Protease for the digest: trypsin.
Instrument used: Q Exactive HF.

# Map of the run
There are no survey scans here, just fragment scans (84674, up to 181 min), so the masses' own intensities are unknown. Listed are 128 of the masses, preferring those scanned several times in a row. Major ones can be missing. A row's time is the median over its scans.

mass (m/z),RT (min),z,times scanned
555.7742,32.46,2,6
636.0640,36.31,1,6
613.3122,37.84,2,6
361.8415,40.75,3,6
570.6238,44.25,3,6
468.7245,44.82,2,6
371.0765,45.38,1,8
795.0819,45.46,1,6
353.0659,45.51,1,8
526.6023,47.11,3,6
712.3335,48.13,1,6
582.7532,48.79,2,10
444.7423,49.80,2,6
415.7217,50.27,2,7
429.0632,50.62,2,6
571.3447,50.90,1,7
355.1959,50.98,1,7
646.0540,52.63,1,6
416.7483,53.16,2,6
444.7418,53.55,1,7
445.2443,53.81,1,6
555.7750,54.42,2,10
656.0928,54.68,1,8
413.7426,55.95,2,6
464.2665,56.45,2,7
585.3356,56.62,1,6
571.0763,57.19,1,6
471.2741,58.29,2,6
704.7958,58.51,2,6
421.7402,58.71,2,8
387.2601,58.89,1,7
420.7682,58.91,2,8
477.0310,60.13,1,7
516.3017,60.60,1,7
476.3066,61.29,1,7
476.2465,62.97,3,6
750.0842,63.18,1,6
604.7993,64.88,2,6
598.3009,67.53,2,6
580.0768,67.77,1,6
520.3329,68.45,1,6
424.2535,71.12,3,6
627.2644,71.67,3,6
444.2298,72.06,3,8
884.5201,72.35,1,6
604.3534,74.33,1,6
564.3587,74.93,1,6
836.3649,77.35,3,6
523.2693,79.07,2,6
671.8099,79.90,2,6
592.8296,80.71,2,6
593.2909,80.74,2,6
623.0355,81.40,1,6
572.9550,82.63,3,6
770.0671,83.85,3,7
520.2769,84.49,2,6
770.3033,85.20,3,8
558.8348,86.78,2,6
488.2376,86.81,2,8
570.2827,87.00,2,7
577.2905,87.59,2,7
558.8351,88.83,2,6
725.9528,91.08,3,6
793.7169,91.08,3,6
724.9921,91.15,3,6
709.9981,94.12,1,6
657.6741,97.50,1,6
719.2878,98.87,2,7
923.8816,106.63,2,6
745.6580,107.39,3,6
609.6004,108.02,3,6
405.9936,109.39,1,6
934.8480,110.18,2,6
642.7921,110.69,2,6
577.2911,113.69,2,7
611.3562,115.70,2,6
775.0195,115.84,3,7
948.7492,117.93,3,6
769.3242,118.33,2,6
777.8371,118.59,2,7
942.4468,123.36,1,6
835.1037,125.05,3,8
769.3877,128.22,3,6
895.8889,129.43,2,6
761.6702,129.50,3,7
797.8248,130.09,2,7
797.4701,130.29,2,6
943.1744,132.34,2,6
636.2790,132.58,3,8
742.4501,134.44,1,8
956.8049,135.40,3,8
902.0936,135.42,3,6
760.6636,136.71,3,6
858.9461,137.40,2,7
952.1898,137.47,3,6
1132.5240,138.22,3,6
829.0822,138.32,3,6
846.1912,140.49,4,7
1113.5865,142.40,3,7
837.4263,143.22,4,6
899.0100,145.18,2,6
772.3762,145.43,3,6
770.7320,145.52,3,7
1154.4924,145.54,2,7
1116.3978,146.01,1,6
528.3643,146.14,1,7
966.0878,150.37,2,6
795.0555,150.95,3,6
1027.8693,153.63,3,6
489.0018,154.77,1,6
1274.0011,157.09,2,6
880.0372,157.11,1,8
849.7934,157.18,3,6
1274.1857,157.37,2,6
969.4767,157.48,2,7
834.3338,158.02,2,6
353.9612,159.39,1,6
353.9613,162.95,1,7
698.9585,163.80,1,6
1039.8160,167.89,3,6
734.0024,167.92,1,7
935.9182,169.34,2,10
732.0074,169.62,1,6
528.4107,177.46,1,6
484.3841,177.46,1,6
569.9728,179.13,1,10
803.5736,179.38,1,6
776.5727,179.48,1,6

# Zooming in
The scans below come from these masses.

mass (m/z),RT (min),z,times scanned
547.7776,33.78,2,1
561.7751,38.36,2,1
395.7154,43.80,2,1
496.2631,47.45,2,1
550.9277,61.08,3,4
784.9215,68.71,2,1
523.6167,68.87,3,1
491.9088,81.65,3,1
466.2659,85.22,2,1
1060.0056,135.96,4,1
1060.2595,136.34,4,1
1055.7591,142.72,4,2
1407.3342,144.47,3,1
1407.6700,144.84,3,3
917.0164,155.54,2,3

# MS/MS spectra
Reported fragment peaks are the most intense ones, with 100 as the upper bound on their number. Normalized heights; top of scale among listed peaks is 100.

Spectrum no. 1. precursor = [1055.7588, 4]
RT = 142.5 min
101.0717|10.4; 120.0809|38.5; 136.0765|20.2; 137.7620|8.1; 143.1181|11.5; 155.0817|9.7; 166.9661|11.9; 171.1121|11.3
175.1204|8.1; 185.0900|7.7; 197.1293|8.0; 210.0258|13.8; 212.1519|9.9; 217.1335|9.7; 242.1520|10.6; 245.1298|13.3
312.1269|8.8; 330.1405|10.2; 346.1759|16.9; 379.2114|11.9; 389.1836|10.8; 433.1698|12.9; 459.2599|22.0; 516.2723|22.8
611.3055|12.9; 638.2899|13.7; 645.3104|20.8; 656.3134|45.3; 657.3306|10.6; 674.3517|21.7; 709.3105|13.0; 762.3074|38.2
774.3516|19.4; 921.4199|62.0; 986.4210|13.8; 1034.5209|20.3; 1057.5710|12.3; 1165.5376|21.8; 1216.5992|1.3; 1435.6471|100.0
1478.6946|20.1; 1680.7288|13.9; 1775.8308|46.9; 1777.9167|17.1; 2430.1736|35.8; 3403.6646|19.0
Proposed sequence: TPFITNPGYDTGNGIQLPGTSGQQPSLGQQMIFEEHGFR
Probability correct: 90%
Runners-up: none in contention
Ions assigned: 175.12 [y(1)], 379.21 [y(3)], 516.27 [y(4)], 645.31 [y(5)], 774.35 [y(6)], 921.42 [y(7)], 1034.52 [y(8)], 1165.54 [y(9)], 389.18 [y(9)+++], 1478.69 [y(12)], 1775.83 [y(15)], 346.18 [b(3)], 459.26 [b(4)], 674.35 [b(6)], 1435.65 [b(14)], 638.29 [y(10)-H2O++], 657.33 [b(6)-NH3], 171.11 [a(2)], 155.08 [int PG], 185.09 [int PS], 217.13 [int PF-CO], 242.15 [int IQ], 245.13 [int PF], 330.14 [int TGNG], 433.17 [int PGYD], 101.07 [Q immonium], 120.08 [F immonium], 136.08 [Y immonium]

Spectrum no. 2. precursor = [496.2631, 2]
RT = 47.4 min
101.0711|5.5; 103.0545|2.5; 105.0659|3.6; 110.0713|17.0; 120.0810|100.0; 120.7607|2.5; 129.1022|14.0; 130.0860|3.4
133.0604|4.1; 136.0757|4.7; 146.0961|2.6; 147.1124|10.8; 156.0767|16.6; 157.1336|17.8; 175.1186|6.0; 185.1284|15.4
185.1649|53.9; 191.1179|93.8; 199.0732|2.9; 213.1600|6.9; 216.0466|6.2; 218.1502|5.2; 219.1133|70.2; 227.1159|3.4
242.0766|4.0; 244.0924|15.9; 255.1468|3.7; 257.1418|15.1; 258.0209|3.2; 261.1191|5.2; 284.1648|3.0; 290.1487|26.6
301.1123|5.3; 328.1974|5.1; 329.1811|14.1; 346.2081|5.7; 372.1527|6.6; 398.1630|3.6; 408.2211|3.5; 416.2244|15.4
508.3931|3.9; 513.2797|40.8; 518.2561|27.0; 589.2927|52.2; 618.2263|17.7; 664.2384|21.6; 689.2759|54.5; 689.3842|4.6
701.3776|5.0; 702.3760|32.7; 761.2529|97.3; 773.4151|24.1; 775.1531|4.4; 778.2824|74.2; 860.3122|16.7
Proposed sequence: AFALAGDQAK
Probability correct: 99%
Runners-up: none in contention
Ions assigned: 147.11 [y(1)], 218.15 [y(2)], 346.21 [y(3)], 518.26 [y(5)], 589.29 [y(6)], 702.38 [y(7)], 773.42 [y(8)], 219.11 [b(2)], 290.15 [b(3)], 129.10 [y(1)-H2O], 130.09 [y(1)-NH3], 328.20 [y(3)-H2O], 329.18 [y(3)-NH3], 513.28 [b(6)-H2O], 191.12 [a(2)], 157.13 [int AL-CO], 185.13 [int AL], 244.09 [int DQ], 301.11 [int GDQ], 372.15 [int AGDQ], 101.07 [Q immonium], 120.08 [F immonium]

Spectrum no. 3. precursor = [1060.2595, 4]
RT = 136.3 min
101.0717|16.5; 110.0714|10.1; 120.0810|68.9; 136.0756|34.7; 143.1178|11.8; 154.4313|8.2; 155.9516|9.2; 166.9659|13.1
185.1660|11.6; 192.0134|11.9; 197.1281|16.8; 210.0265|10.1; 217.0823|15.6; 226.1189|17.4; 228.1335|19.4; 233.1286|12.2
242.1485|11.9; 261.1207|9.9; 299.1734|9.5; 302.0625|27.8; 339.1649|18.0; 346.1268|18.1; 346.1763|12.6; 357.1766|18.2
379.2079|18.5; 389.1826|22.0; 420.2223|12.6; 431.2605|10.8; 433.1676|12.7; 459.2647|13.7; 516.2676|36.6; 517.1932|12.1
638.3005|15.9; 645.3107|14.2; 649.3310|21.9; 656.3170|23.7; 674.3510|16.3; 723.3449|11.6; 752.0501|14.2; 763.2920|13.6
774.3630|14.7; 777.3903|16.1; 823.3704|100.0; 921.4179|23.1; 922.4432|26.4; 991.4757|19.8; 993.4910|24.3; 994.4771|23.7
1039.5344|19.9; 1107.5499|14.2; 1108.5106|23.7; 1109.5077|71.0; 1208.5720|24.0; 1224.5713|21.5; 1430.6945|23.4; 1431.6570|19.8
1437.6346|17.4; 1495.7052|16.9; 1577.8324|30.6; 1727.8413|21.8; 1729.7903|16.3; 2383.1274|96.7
Proposed sequence: TPFITNPGYDTGNGIQLP[Oxidation]GTSGQQPSLGQQMIFEEHGFR isolated at M+2
Probability correct: 40%
Runners-up: TPFITNP[Oxidation]GYDTGNGIQLPGTSGQQPSLGQQMIFEEHGFR isolated at M+2, 30%; TPFITNPGYDTGNGIQLPGTSGQQPSLGQQM[Oxidation]IFEEHGFR isolated at M+2, 15%
Same sequence; the site is what is uncertain.
Ions assigned (top candidate): 379.21 [y(3)], 516.27 [y(4)], 645.31 [y(5)], 774.36 [y(6)], 921.42 [y(7)], 389.18 [y(9)+++], 346.18 [b(3)], 459.26 [b(4)], 674.35 [b(6)], 991.48 [b(9)], 638.30 [y(10)-H2O++], 299.17 [int GIQ], 101.07 [Q immonium], 110.07 [H immonium], 120.08 [F immonium], 136.08 [Y immonium]

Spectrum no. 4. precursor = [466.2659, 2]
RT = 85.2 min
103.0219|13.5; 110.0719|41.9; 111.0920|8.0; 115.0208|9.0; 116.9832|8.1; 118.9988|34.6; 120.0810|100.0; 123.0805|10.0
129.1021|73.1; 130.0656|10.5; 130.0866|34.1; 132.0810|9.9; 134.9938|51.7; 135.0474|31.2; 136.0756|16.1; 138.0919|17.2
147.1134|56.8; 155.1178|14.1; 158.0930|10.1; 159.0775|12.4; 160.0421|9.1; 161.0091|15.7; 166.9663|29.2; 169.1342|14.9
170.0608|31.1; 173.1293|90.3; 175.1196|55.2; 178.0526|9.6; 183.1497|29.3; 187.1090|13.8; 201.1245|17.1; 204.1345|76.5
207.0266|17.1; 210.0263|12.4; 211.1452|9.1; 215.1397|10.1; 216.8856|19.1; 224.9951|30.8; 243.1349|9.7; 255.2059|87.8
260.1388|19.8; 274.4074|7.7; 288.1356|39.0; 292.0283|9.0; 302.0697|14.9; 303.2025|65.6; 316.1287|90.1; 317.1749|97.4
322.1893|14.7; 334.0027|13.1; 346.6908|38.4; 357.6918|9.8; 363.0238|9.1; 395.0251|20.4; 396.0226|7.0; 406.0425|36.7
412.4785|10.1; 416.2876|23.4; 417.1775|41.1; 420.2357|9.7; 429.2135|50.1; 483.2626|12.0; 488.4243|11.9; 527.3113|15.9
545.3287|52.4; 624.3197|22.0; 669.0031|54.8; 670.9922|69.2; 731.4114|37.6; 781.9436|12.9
Proposed sequence: VTWELVGK
Probability correct: 99%
Runners-up: none in contention
Ions assigned: 147.11 [y(1)], 204.13 [y(2)], 303.20 [y(3)], 416.29 [y(4)], 545.33 [y(5)], 731.41 [y(6)], 201.12 [b(2)], 129.10 [y(1)-H2O], 130.09 [y(1)-NH3], 187.11 [y(2)-NH3], 357.69 [y(6)-NH3++], 173.13 [a(2)], 417.18 [int TWE], 429.21 [int WEL]

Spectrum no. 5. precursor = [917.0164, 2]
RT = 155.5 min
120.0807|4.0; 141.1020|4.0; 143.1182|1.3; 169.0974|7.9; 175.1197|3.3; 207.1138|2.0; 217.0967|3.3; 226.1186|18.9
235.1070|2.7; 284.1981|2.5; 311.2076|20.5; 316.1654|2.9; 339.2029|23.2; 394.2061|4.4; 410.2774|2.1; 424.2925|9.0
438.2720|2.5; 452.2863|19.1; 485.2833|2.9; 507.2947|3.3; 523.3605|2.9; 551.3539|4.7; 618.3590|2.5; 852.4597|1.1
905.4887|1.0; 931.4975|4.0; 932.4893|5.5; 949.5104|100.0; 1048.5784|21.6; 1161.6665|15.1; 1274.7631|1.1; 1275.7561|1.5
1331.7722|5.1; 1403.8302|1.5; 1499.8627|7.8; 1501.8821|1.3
Proposed sequence: FSVPAGILVPSFGTLTAR
Probability correct: 99%
Runners-up: none in contention
Ions assigned: 175.12 [y(1)], 618.36 [y(6)], 852.46 [y(8)], 949.51 [y(9)], 1048.58 [y(10)], 1161.67 [y(11)], 1331.77 [y(13)], 1499.86 [y(15)], 235.11 [b(2)], 931.50 [y(9)-H2O], 932.49 [y(9)-NH3], 217.10 [b(2)-H2O], 316.17 [b(3)-H2O], 207.11 [a(2)], 141.10 [int PA-CO], 169.10 [int PA], 226.12 [int PAG], 284.20 [int GIL], 339.20 [int PAGI], 452.29 [int PAGIL], 551.35 [int PAGILV], 120.08 [F immonium]

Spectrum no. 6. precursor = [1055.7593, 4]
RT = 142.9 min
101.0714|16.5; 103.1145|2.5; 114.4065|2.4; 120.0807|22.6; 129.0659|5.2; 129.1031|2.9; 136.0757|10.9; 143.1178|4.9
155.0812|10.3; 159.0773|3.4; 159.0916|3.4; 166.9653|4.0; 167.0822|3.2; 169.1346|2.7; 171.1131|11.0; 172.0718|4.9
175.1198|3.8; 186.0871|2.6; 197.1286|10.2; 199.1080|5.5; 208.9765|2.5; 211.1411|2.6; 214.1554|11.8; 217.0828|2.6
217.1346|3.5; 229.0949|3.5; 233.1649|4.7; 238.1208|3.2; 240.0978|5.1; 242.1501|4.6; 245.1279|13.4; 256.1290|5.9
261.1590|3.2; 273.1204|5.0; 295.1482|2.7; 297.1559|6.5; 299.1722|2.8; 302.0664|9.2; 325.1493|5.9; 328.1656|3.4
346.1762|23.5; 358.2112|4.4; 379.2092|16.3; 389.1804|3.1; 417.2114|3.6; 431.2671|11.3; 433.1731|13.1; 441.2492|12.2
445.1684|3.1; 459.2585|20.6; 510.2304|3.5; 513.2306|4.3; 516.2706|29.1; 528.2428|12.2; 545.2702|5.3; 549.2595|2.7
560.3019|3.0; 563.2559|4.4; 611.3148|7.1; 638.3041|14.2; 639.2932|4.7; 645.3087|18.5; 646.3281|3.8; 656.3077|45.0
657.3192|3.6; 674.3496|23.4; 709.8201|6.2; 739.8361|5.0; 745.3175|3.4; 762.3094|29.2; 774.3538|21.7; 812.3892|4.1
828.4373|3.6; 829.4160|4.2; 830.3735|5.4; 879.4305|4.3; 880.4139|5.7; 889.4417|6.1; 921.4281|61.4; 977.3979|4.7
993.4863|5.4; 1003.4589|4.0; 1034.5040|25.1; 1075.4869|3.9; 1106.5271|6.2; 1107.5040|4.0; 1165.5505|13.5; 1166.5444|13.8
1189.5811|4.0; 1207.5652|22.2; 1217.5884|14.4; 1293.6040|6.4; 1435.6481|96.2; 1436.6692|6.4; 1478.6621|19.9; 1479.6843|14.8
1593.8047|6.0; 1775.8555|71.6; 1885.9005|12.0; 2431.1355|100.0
The same precursor as scan 1 and at about the same time. The peaks in common include that scan's y(5), y(6), y(7), y(8), y(9), y(9)+++, y(12) and y(15).
Proposed sequence: TPFITNPGYDTGNGIQLPGTSGQQPSLGQQMIFEEHGFR
Probability correct: 99%
Runners-up: none in contention
Ions assigned: 175.12 [y(1)], 379.21 [y(3)], 516.27 [y(4)], 645.31 [y(5)], 774.35 [y(6)], 921.43 [y(7)], 1034.50 [y(8)], 1165.55 [y(9)], 389.18 [y(9)+++], 1293.60 [y(10)], 1478.66 [y(12)], 739.84 [y(12)++], 1775.86 [y(15)], 2431.14 [y(22)], 199.11 [b(2)], 346.18 [b(3)], 459.26 [b(4)], 560.30 [b(5)], 674.35 [b(6)], 828.44 [b(8)], 1106.53 [b(10)], 1207.57 [b(11)], 1435.65 [b(14)], 638.30 [y(10)-H2O++], 879.43 [y(15)-H2O++], 1885.90 [y(16)-H2O], 328.17 [b(3)-H2O], 441.25 [b(4)-H2O], 657.32 [b(6)-NH3], 171.11 [a(2)], 431.27 [a(4)], 155.08 [int PG], 159.08 [int TG], 172.07 [int GN], 186.09 [int GQ], 214.16 [int IQ-CO], 217.08 [int DT], 217.13 [int PF-CO], 229.09 [int GNG], 233.16 [int FI-CO], 238.12 [int PGT-H2O], 242.15 [int IQ], 245.13 [int PF], 256.13 [int PGT], 261.16 [int FI], 273.12 [int TGN], 299.17 [int GIQ], 358.21 [int PFI], 433.17 [int PGYD], 528.24 [int PGTSGQ], 611.31 [int PSLGQQ], 101.07 [Q immonium], 120.08 [F immonium], 136.08 [Y immonium], 1166.54 [y(9) M+1]

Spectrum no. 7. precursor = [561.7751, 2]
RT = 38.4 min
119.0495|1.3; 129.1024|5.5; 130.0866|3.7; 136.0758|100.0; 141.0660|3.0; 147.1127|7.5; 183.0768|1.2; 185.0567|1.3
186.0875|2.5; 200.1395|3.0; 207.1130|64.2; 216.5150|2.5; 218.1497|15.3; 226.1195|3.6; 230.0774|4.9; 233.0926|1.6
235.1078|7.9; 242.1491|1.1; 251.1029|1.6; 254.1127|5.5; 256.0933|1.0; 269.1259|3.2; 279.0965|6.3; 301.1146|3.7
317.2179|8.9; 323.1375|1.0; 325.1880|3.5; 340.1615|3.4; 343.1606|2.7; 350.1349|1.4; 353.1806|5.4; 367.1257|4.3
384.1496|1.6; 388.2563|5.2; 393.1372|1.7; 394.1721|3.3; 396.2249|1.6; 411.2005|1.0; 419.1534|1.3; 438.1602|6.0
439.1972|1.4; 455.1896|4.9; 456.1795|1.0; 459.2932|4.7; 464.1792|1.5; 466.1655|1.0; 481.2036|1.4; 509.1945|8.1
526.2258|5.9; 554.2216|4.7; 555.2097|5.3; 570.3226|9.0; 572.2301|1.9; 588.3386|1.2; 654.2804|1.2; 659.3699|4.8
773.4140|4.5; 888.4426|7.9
Proposed sequence: AYDNAT[Formyl]AAVAK
Probability correct: 90%
Runners-up: none in contention
Ions assigned: 147.11 [y(1)], 218.15 [y(2)], 317.22 [y(3)], 388.26 [y(4)], 459.29 [y(5)], 588.34 [y(6)], 659.37 [y(7)], 773.41 [y(8)], 888.44 [y(9)], 235.11 [b(2)], 350.13 [b(3)], 464.18 [b(4)], 129.10 [y(1)-H2O], 130.09 [y(1)-NH3], 200.14 [y(2)-H2O], 570.32 [y(6)-H2O], 207.11 [a(2)], 186.09 [int NA], 230.08 [int DN], 242.15 [int AAV], 251.10 [int YD-CO], 279.10 [int YD], 301.11 [int DNA], 343.16 [int AT[Formyl]AA], 136.08 [Y immonium]

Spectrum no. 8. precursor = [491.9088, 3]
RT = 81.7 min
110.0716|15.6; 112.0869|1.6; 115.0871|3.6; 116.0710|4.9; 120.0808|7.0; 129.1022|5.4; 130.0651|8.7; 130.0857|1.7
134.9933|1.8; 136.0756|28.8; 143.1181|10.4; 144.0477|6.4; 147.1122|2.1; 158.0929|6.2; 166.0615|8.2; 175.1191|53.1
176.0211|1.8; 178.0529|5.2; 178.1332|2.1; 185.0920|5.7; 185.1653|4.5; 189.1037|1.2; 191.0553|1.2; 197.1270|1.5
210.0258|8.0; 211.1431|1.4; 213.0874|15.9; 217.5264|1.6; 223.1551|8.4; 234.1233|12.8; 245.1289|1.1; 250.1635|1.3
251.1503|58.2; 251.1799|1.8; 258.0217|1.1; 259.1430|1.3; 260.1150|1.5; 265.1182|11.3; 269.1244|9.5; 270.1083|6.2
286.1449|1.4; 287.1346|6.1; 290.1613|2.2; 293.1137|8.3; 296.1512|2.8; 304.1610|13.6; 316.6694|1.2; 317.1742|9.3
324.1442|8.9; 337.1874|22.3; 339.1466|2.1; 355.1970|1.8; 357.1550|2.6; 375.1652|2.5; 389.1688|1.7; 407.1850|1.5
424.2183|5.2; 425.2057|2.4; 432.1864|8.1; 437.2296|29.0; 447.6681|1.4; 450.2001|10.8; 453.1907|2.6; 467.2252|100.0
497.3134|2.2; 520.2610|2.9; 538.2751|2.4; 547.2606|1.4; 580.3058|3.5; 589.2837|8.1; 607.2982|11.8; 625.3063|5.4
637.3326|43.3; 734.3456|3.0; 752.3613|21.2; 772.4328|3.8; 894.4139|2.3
Proposed sequence: LHWTSPDGIYER
Probability correct: 99%
Runners-up: none in contention
Ions assigned: 175.12 [y(1)], 304.16 [y(2)], 467.23 [y(3)], 580.31 [y(4)], 637.33 [y(5)], 752.36 [y(6)], 425.21 [y(7)++], 251.15 [b(2)], 437.23 [b(3)], 538.28 [b(4)], 625.31 [b(5)], 894.41 [b(8)], 158.09 [y(1)-NH3], 287.13 [y(2)-NH3], 450.20 [y(3)-NH3], 734.35 [y(6)-H2O], 520.26 [b(4)-H2O], 607.30 [b(5)-H2O], 223.16 [a(2)], 185.09 [int SP], 213.09 [int PD], 265.12 [int YE-CO], 270.11 [int PDG], 293.11 [int YE], 296.15 [int HW-CO], 324.14 [int HW], 357.16 [int WTS-H2O], 375.17 [int WTS], 110.07 [H immonium], 112.09 [R-NH3 immonium], 136.08 [Y immonium]

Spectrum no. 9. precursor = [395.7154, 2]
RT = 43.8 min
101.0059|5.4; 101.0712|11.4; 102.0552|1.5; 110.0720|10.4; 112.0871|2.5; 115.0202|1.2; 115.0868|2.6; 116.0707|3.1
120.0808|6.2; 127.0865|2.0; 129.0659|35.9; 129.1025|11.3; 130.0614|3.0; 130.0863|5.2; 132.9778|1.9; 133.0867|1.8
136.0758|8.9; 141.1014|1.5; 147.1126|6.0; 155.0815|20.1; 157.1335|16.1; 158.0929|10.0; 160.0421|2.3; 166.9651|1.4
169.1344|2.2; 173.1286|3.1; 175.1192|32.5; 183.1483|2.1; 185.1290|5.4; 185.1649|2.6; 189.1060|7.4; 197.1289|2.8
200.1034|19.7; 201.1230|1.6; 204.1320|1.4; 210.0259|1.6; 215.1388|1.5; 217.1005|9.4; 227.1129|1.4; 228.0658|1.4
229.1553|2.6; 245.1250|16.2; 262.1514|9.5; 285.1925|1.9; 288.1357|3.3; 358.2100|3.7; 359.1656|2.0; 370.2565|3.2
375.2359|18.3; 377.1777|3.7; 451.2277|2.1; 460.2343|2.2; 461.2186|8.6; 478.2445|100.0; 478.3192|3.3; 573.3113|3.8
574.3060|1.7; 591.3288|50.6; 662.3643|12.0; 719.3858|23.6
Proposed sequence: AGALCLSR
Probability correct: 90%
Runners-up: none in contention
Ions assigned: 175.12 [y(1)], 262.15 [y(2)], 375.24 [y(3)], 478.24 [y(4)], 591.33 [y(5)], 662.36 [y(6)], 719.39 [y(7)], 129.07 [b(2)], 200.10 [b(3)], 158.09 [y(1)-NH3], 245.13 [y(2)-NH3], 358.21 [y(3)-NH3], 460.23 [y(4)-H2O], 461.22 [y(4)-NH3], 574.31 [y(5)-NH3], 101.07 [a(2)], 157.13 [int AL-CO], 173.13 [int LS-CO], 185.13 [int AL], 189.11 [int LC-CO], 201.12 [int LS], 217.10 [int LC], 288.14 [int ALC], 112.09 [R-NH3 immonium]

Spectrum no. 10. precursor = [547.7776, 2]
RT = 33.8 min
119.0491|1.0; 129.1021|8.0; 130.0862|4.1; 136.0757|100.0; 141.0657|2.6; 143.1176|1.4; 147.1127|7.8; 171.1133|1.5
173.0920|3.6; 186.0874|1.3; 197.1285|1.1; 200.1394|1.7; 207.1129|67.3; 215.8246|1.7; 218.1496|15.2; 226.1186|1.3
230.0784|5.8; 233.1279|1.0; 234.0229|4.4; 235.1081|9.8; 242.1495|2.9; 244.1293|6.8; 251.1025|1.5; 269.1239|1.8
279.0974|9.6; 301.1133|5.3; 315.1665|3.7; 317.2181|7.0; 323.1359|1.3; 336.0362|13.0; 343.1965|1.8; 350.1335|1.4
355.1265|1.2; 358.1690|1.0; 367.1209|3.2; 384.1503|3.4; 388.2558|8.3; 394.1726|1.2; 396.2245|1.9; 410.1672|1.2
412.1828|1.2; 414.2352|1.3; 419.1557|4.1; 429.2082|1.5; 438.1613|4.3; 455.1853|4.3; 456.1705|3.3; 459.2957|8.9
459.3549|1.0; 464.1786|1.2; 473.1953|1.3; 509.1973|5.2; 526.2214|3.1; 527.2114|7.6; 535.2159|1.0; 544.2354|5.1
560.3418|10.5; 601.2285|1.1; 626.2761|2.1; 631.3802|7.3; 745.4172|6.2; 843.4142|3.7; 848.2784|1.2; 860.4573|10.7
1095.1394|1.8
Compared with scan 7, this peptide measures about 27.99 Da lighter. Shared peaks include scan 7's b(2), b(3), b(4), y(1), y(2), y(3), y(4) and y(5). Shifted by that mass: that scan's y(6) to 560.34, y(7) to 631.38, y(8) to 745.42, y(9) to 860.46.
Proposed sequence: AYDNATAAVAK
Probability correct: 99%
Runners-up: none in contention
Ions assigned: 147.11 [y(1)], 218.15 [y(2)], 317.22 [y(3)], 388.26 [y(4)], 459.30 [y(5)], 560.34 [y(6)], 631.38 [y(7)], 745.42 [y(8)], 860.46 [y(9)], 235.11 [b(2)], 350.13 [b(3)], 464.18 [b(4)], 535.22 [b(5)], 129.10 [y(1)-H2O], 130.09 [y(1)-NH3], 200.14 [y(2)-H2O], 843.41 [y(9)-NH3], 207.11 [a(2)], 143.12 [int AV-CO], 171.11 [int AV], 173.09 [int AT], 186.09 [int NA], 226.12 [int ATA-H2O], 230.08 [int DN], 242.15 [int AAV], 244.13 [int ATA], 251.10 [int YD-CO], 279.10 [int YD], 301.11 [int DNA], 315.17 [int ATAA], 343.20 [int TAAV], 136.08 [Y immonium]

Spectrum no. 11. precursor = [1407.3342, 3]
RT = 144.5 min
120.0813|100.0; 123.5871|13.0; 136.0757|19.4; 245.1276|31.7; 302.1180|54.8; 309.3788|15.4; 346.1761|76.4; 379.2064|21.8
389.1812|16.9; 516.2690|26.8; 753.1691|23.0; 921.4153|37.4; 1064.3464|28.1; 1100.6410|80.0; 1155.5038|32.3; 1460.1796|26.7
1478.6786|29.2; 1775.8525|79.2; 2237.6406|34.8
The same neutral mass as scan 1, at another charge, but 2 min later. Shared peaks include that scan's b(3), y(3), y(4), y(7), y(12) and y(15).
Proposed sequence: TPFITNPGYDTGNGIQLPGTSGQQPSLGQQMIFEEHGFR
Probability correct: 60%
Runners-up: none in contention
Ions assigned: 379.21 [y(3)], 516.27 [y(4)], 921.42 [y(7)], 1478.68 [y(12)], 1775.85 [y(15)], 346.18 [b(3)], 245.13 [int PF], 120.08 [F immonium], 136.08 [Y immonium]

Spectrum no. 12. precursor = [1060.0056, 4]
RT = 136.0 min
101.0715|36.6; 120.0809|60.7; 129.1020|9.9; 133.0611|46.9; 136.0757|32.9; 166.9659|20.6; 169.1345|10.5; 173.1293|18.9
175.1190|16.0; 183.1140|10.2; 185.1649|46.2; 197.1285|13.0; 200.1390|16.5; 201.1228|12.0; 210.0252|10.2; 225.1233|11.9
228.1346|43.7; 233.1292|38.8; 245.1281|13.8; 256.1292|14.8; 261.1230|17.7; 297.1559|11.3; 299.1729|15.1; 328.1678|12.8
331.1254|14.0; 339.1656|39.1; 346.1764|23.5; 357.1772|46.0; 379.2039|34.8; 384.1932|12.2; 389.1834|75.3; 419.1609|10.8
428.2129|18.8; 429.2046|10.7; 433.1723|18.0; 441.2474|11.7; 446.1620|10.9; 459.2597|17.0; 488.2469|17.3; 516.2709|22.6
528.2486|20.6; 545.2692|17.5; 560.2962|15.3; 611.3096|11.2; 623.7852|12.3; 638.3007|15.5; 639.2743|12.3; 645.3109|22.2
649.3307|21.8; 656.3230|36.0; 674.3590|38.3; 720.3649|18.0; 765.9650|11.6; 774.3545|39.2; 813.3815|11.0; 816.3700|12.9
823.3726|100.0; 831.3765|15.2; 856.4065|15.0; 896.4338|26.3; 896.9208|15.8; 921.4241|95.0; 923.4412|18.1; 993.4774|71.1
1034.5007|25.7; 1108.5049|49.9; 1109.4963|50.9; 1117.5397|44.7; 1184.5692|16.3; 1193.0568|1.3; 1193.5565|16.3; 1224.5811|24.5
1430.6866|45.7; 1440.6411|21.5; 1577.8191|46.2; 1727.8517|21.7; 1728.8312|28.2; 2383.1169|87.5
Proposed sequence: TPFITNPGYDTGN[Deamidated]GIQLPGTSGQQPSLGQQM[Oxidation]IFEEHGFR
Probability correct: 25%
Runners-up: TPFITNPGYDTGNGIQLPGTSGQQPSLGQ[Deamidated]QM[Oxidation]IFEEHGFR, 15%; TPFITNPGYDTGNGIQLPGTSGQQPSLGQQ[Deamidated]M[Oxidation]IFEEHGFR, 15%; TPFITNPGYDTGNGIQLPGTSGQ[Deamidated]QPSLGQQM[Oxidation]IFEEHGFR, 10%
Ions assigned (top candidate): 175.12 [y(1)], 379.20 [y(3)], 516.27 [y(4)], 645.31 [y(5)], 774.35 [y(6)], 921.42 [y(7)], 1034.50 [y(8)], 896.43 [y(15)++], 816.37 [y(22)+++], 346.18 [b(3)], 459.26 [b(4)], 674.36 [b(6)], 1117.54 [y(9)-CH4SO], 1430.69 [y(12)-CH4SO], 1727.85 [y(15)-CH4SO], 328.17 [b(3)-H2O], 441.25 [b(4)-H2O], 256.13 [int PGT], 299.17 [int GIQ], 331.13 [int TGN[Deamidated]G], 389.18 [int QM[Oxidation]I], 433.17 [int PGYD], 101.07 [Q immonium], 120.08 [F immonium], 136.08 [Y immonium]

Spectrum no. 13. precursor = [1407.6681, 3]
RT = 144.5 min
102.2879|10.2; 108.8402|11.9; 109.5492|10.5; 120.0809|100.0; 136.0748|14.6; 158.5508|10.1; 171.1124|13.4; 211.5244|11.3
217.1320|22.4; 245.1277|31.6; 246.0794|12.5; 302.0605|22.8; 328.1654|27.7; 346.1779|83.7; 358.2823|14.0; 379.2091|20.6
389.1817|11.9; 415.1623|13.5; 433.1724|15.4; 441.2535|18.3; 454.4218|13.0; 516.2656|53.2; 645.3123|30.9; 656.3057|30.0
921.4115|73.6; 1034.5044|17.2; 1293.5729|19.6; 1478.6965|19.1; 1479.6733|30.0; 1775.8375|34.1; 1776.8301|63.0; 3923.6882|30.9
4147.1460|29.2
Proposed sequence: TPFITNPGYDTGN[Deamidated]GIQLPGTSGQQPSLGQQMIFEEHGFR
Probability correct: 20%
Runners-up: TPFITNPGYDTGNGIQLPGTSGQQPSLGQ[Deamidated]QMIFEEHGFR, 15%; TPFITNPGYDTGNGIQLPGTSGQQPSLGQQ[Deamidated]MIFEEHGFR, 10%
Ions assigned (top candidate): 379.21 [y(3)], 516.27 [y(4)], 645.31 [y(5)], 921.41 [y(7)], 1034.50 [y(8)], 1478.70 [y(12)], 1775.84 [y(15)], 346.18 [b(3)], 328.17 [b(3)-H2O], 441.25 [b(4)-H2O], 171.11 [a(2)], 217.13 [int PF-CO], 245.13 [int PF], 433.17 [int PGYD], 120.08 [F immonium], 136.07 [Y immonium], 1776.83 [y(15) M+1]

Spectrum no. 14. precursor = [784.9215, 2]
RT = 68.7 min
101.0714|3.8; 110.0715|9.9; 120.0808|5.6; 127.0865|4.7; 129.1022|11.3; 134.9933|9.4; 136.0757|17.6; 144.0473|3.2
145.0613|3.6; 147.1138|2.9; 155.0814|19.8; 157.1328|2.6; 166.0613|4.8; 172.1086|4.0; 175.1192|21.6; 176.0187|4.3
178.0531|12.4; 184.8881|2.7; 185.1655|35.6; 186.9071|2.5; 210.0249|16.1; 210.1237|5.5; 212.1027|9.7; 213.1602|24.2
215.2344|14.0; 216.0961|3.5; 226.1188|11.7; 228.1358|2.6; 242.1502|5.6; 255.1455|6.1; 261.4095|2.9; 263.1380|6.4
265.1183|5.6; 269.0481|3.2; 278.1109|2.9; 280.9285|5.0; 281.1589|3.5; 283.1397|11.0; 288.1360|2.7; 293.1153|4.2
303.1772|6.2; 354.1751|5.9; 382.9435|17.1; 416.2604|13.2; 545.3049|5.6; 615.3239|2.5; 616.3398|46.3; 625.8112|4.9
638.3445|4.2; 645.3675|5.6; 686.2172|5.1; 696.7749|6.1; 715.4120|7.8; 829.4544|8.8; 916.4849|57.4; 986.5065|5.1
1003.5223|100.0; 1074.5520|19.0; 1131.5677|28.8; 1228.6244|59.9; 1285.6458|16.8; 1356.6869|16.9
Proposed sequence: VLAGPGASSNVAELQR
Probability correct: 99%
Runners-up: none in contention
Ions assigned: 175.12 [y(1)], 303.18 [y(2)], 416.26 [y(3)], 545.30 [y(4)], 616.34 [y(5)], 715.41 [y(6)], 829.45 [y(7)], 916.48 [y(8)], 1003.52 [y(9)], 1074.55 [y(10)], 1131.57 [y(11)], 1228.62 [y(12)], 1285.65 [y(13)], 1356.69 [y(14)], 213.16 [b(2)], 185.17 [a(2)], 127.09 [int GP-CO], 155.08 [int GP], 212.10 [int GPG], 216.10 [int GAS], 226.12 [int AGP], 242.15 [int LQ], 283.14 [int AGPG], 101.07 [Q immonium]

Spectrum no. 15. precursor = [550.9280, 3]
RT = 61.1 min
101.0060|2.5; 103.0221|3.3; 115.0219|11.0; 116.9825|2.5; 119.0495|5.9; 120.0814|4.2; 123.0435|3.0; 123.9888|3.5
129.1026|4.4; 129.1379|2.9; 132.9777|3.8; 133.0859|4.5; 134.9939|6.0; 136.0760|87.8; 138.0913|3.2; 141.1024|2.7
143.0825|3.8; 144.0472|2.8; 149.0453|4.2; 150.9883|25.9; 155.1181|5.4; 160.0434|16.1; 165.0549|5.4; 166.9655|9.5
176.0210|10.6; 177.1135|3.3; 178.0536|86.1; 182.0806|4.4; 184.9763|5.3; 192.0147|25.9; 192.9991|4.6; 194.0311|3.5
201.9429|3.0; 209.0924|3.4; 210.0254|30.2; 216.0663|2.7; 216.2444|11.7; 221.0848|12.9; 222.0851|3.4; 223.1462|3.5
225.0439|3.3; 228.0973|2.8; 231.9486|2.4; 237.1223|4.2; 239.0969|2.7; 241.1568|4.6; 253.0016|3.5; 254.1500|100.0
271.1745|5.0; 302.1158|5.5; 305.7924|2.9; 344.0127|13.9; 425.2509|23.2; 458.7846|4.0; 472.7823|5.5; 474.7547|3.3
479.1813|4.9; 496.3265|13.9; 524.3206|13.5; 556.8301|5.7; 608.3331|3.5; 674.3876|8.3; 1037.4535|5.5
Proposed sequence: none found

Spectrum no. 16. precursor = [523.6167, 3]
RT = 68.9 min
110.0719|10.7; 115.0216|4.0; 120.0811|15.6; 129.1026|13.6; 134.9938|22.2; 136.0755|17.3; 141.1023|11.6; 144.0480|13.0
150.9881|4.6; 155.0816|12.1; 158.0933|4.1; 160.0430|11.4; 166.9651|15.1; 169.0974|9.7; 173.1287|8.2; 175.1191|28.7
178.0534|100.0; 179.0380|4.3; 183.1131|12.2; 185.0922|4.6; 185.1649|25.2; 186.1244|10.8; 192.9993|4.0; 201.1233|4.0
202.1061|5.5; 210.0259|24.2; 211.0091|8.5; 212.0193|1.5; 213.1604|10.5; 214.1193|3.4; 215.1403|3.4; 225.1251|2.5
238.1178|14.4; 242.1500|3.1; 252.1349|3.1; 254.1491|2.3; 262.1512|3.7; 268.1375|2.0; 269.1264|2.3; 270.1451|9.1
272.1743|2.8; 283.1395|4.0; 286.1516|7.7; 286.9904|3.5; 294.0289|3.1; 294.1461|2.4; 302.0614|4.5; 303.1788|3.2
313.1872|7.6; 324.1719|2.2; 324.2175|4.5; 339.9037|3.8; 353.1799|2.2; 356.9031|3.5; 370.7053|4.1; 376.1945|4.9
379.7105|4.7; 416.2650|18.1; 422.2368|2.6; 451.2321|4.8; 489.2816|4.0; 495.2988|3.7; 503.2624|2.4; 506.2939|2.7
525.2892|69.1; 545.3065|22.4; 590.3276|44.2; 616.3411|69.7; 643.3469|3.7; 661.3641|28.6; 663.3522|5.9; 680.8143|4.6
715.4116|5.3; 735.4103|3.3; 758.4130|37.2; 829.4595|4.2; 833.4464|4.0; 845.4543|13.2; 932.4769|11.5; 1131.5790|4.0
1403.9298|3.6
Same neutral mass as scan 14, at another charge and at about the same time. Recurring here: that scan's y(1), y(2), y(3), y(4), y(5), y(6), y(7) and y(11).
Proposed sequence: VLAGPGASSNVAELQR
Probability correct: 99%
Runners-up: none in contention
Ions assigned: 175.12 [y(1)], 303.18 [y(2)], 416.27 [y(3)], 545.31 [y(4)], 616.34 [y(5)], 715.41 [y(6)], 829.46 [y(7)], 1131.58 [y(11)], 213.16 [b(2)], 495.30 [b(6)], 158.09 [y(1)-NH3], 286.15 [y(2)-NH3], 185.16 [a(2)], 242.15 [int LAG], 283.14 [int AGPG]

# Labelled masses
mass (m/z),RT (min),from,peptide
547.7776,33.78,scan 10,AYDNATAAVAK
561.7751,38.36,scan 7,AYDNAT[Formyl]AAVAK
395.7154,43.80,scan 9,AGALCLSR
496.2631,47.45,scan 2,AFALAGDQAK
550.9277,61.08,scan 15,unknown
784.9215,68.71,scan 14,VLAGPGASSNVAELQR
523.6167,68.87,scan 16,VLAGPGASSNVAELQR
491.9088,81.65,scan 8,LHWTSPDGIYER
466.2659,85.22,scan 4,VTWELVGK
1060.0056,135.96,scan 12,TPFITNPGYDTGN[Deamidated]GIQLPGTSGQQPSLGQQM[Oxidation]IFEEHGFR (only a guess)
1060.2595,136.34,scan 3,TPFITNPGYDTGNGIQLP[Oxidation]GTSGQQPSLGQQMIFEEHGFR isolated at M+2 (only a guess)
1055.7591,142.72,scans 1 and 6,TPFITNPGYDTGNGIQLPGTSGQQPSLGQQMIFEEHGFR
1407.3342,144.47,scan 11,TPFITNPGYDTGNGIQLPGTSGQQPSLGQQMIFEEHGFR (uncertain)
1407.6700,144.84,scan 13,TPFITNPGYDTGN[Deamidated]GIQLPGTSGQQPSLGQQMIFEEHGFR (only a guess)
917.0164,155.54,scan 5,FSVPAGILVPSFGTLTAR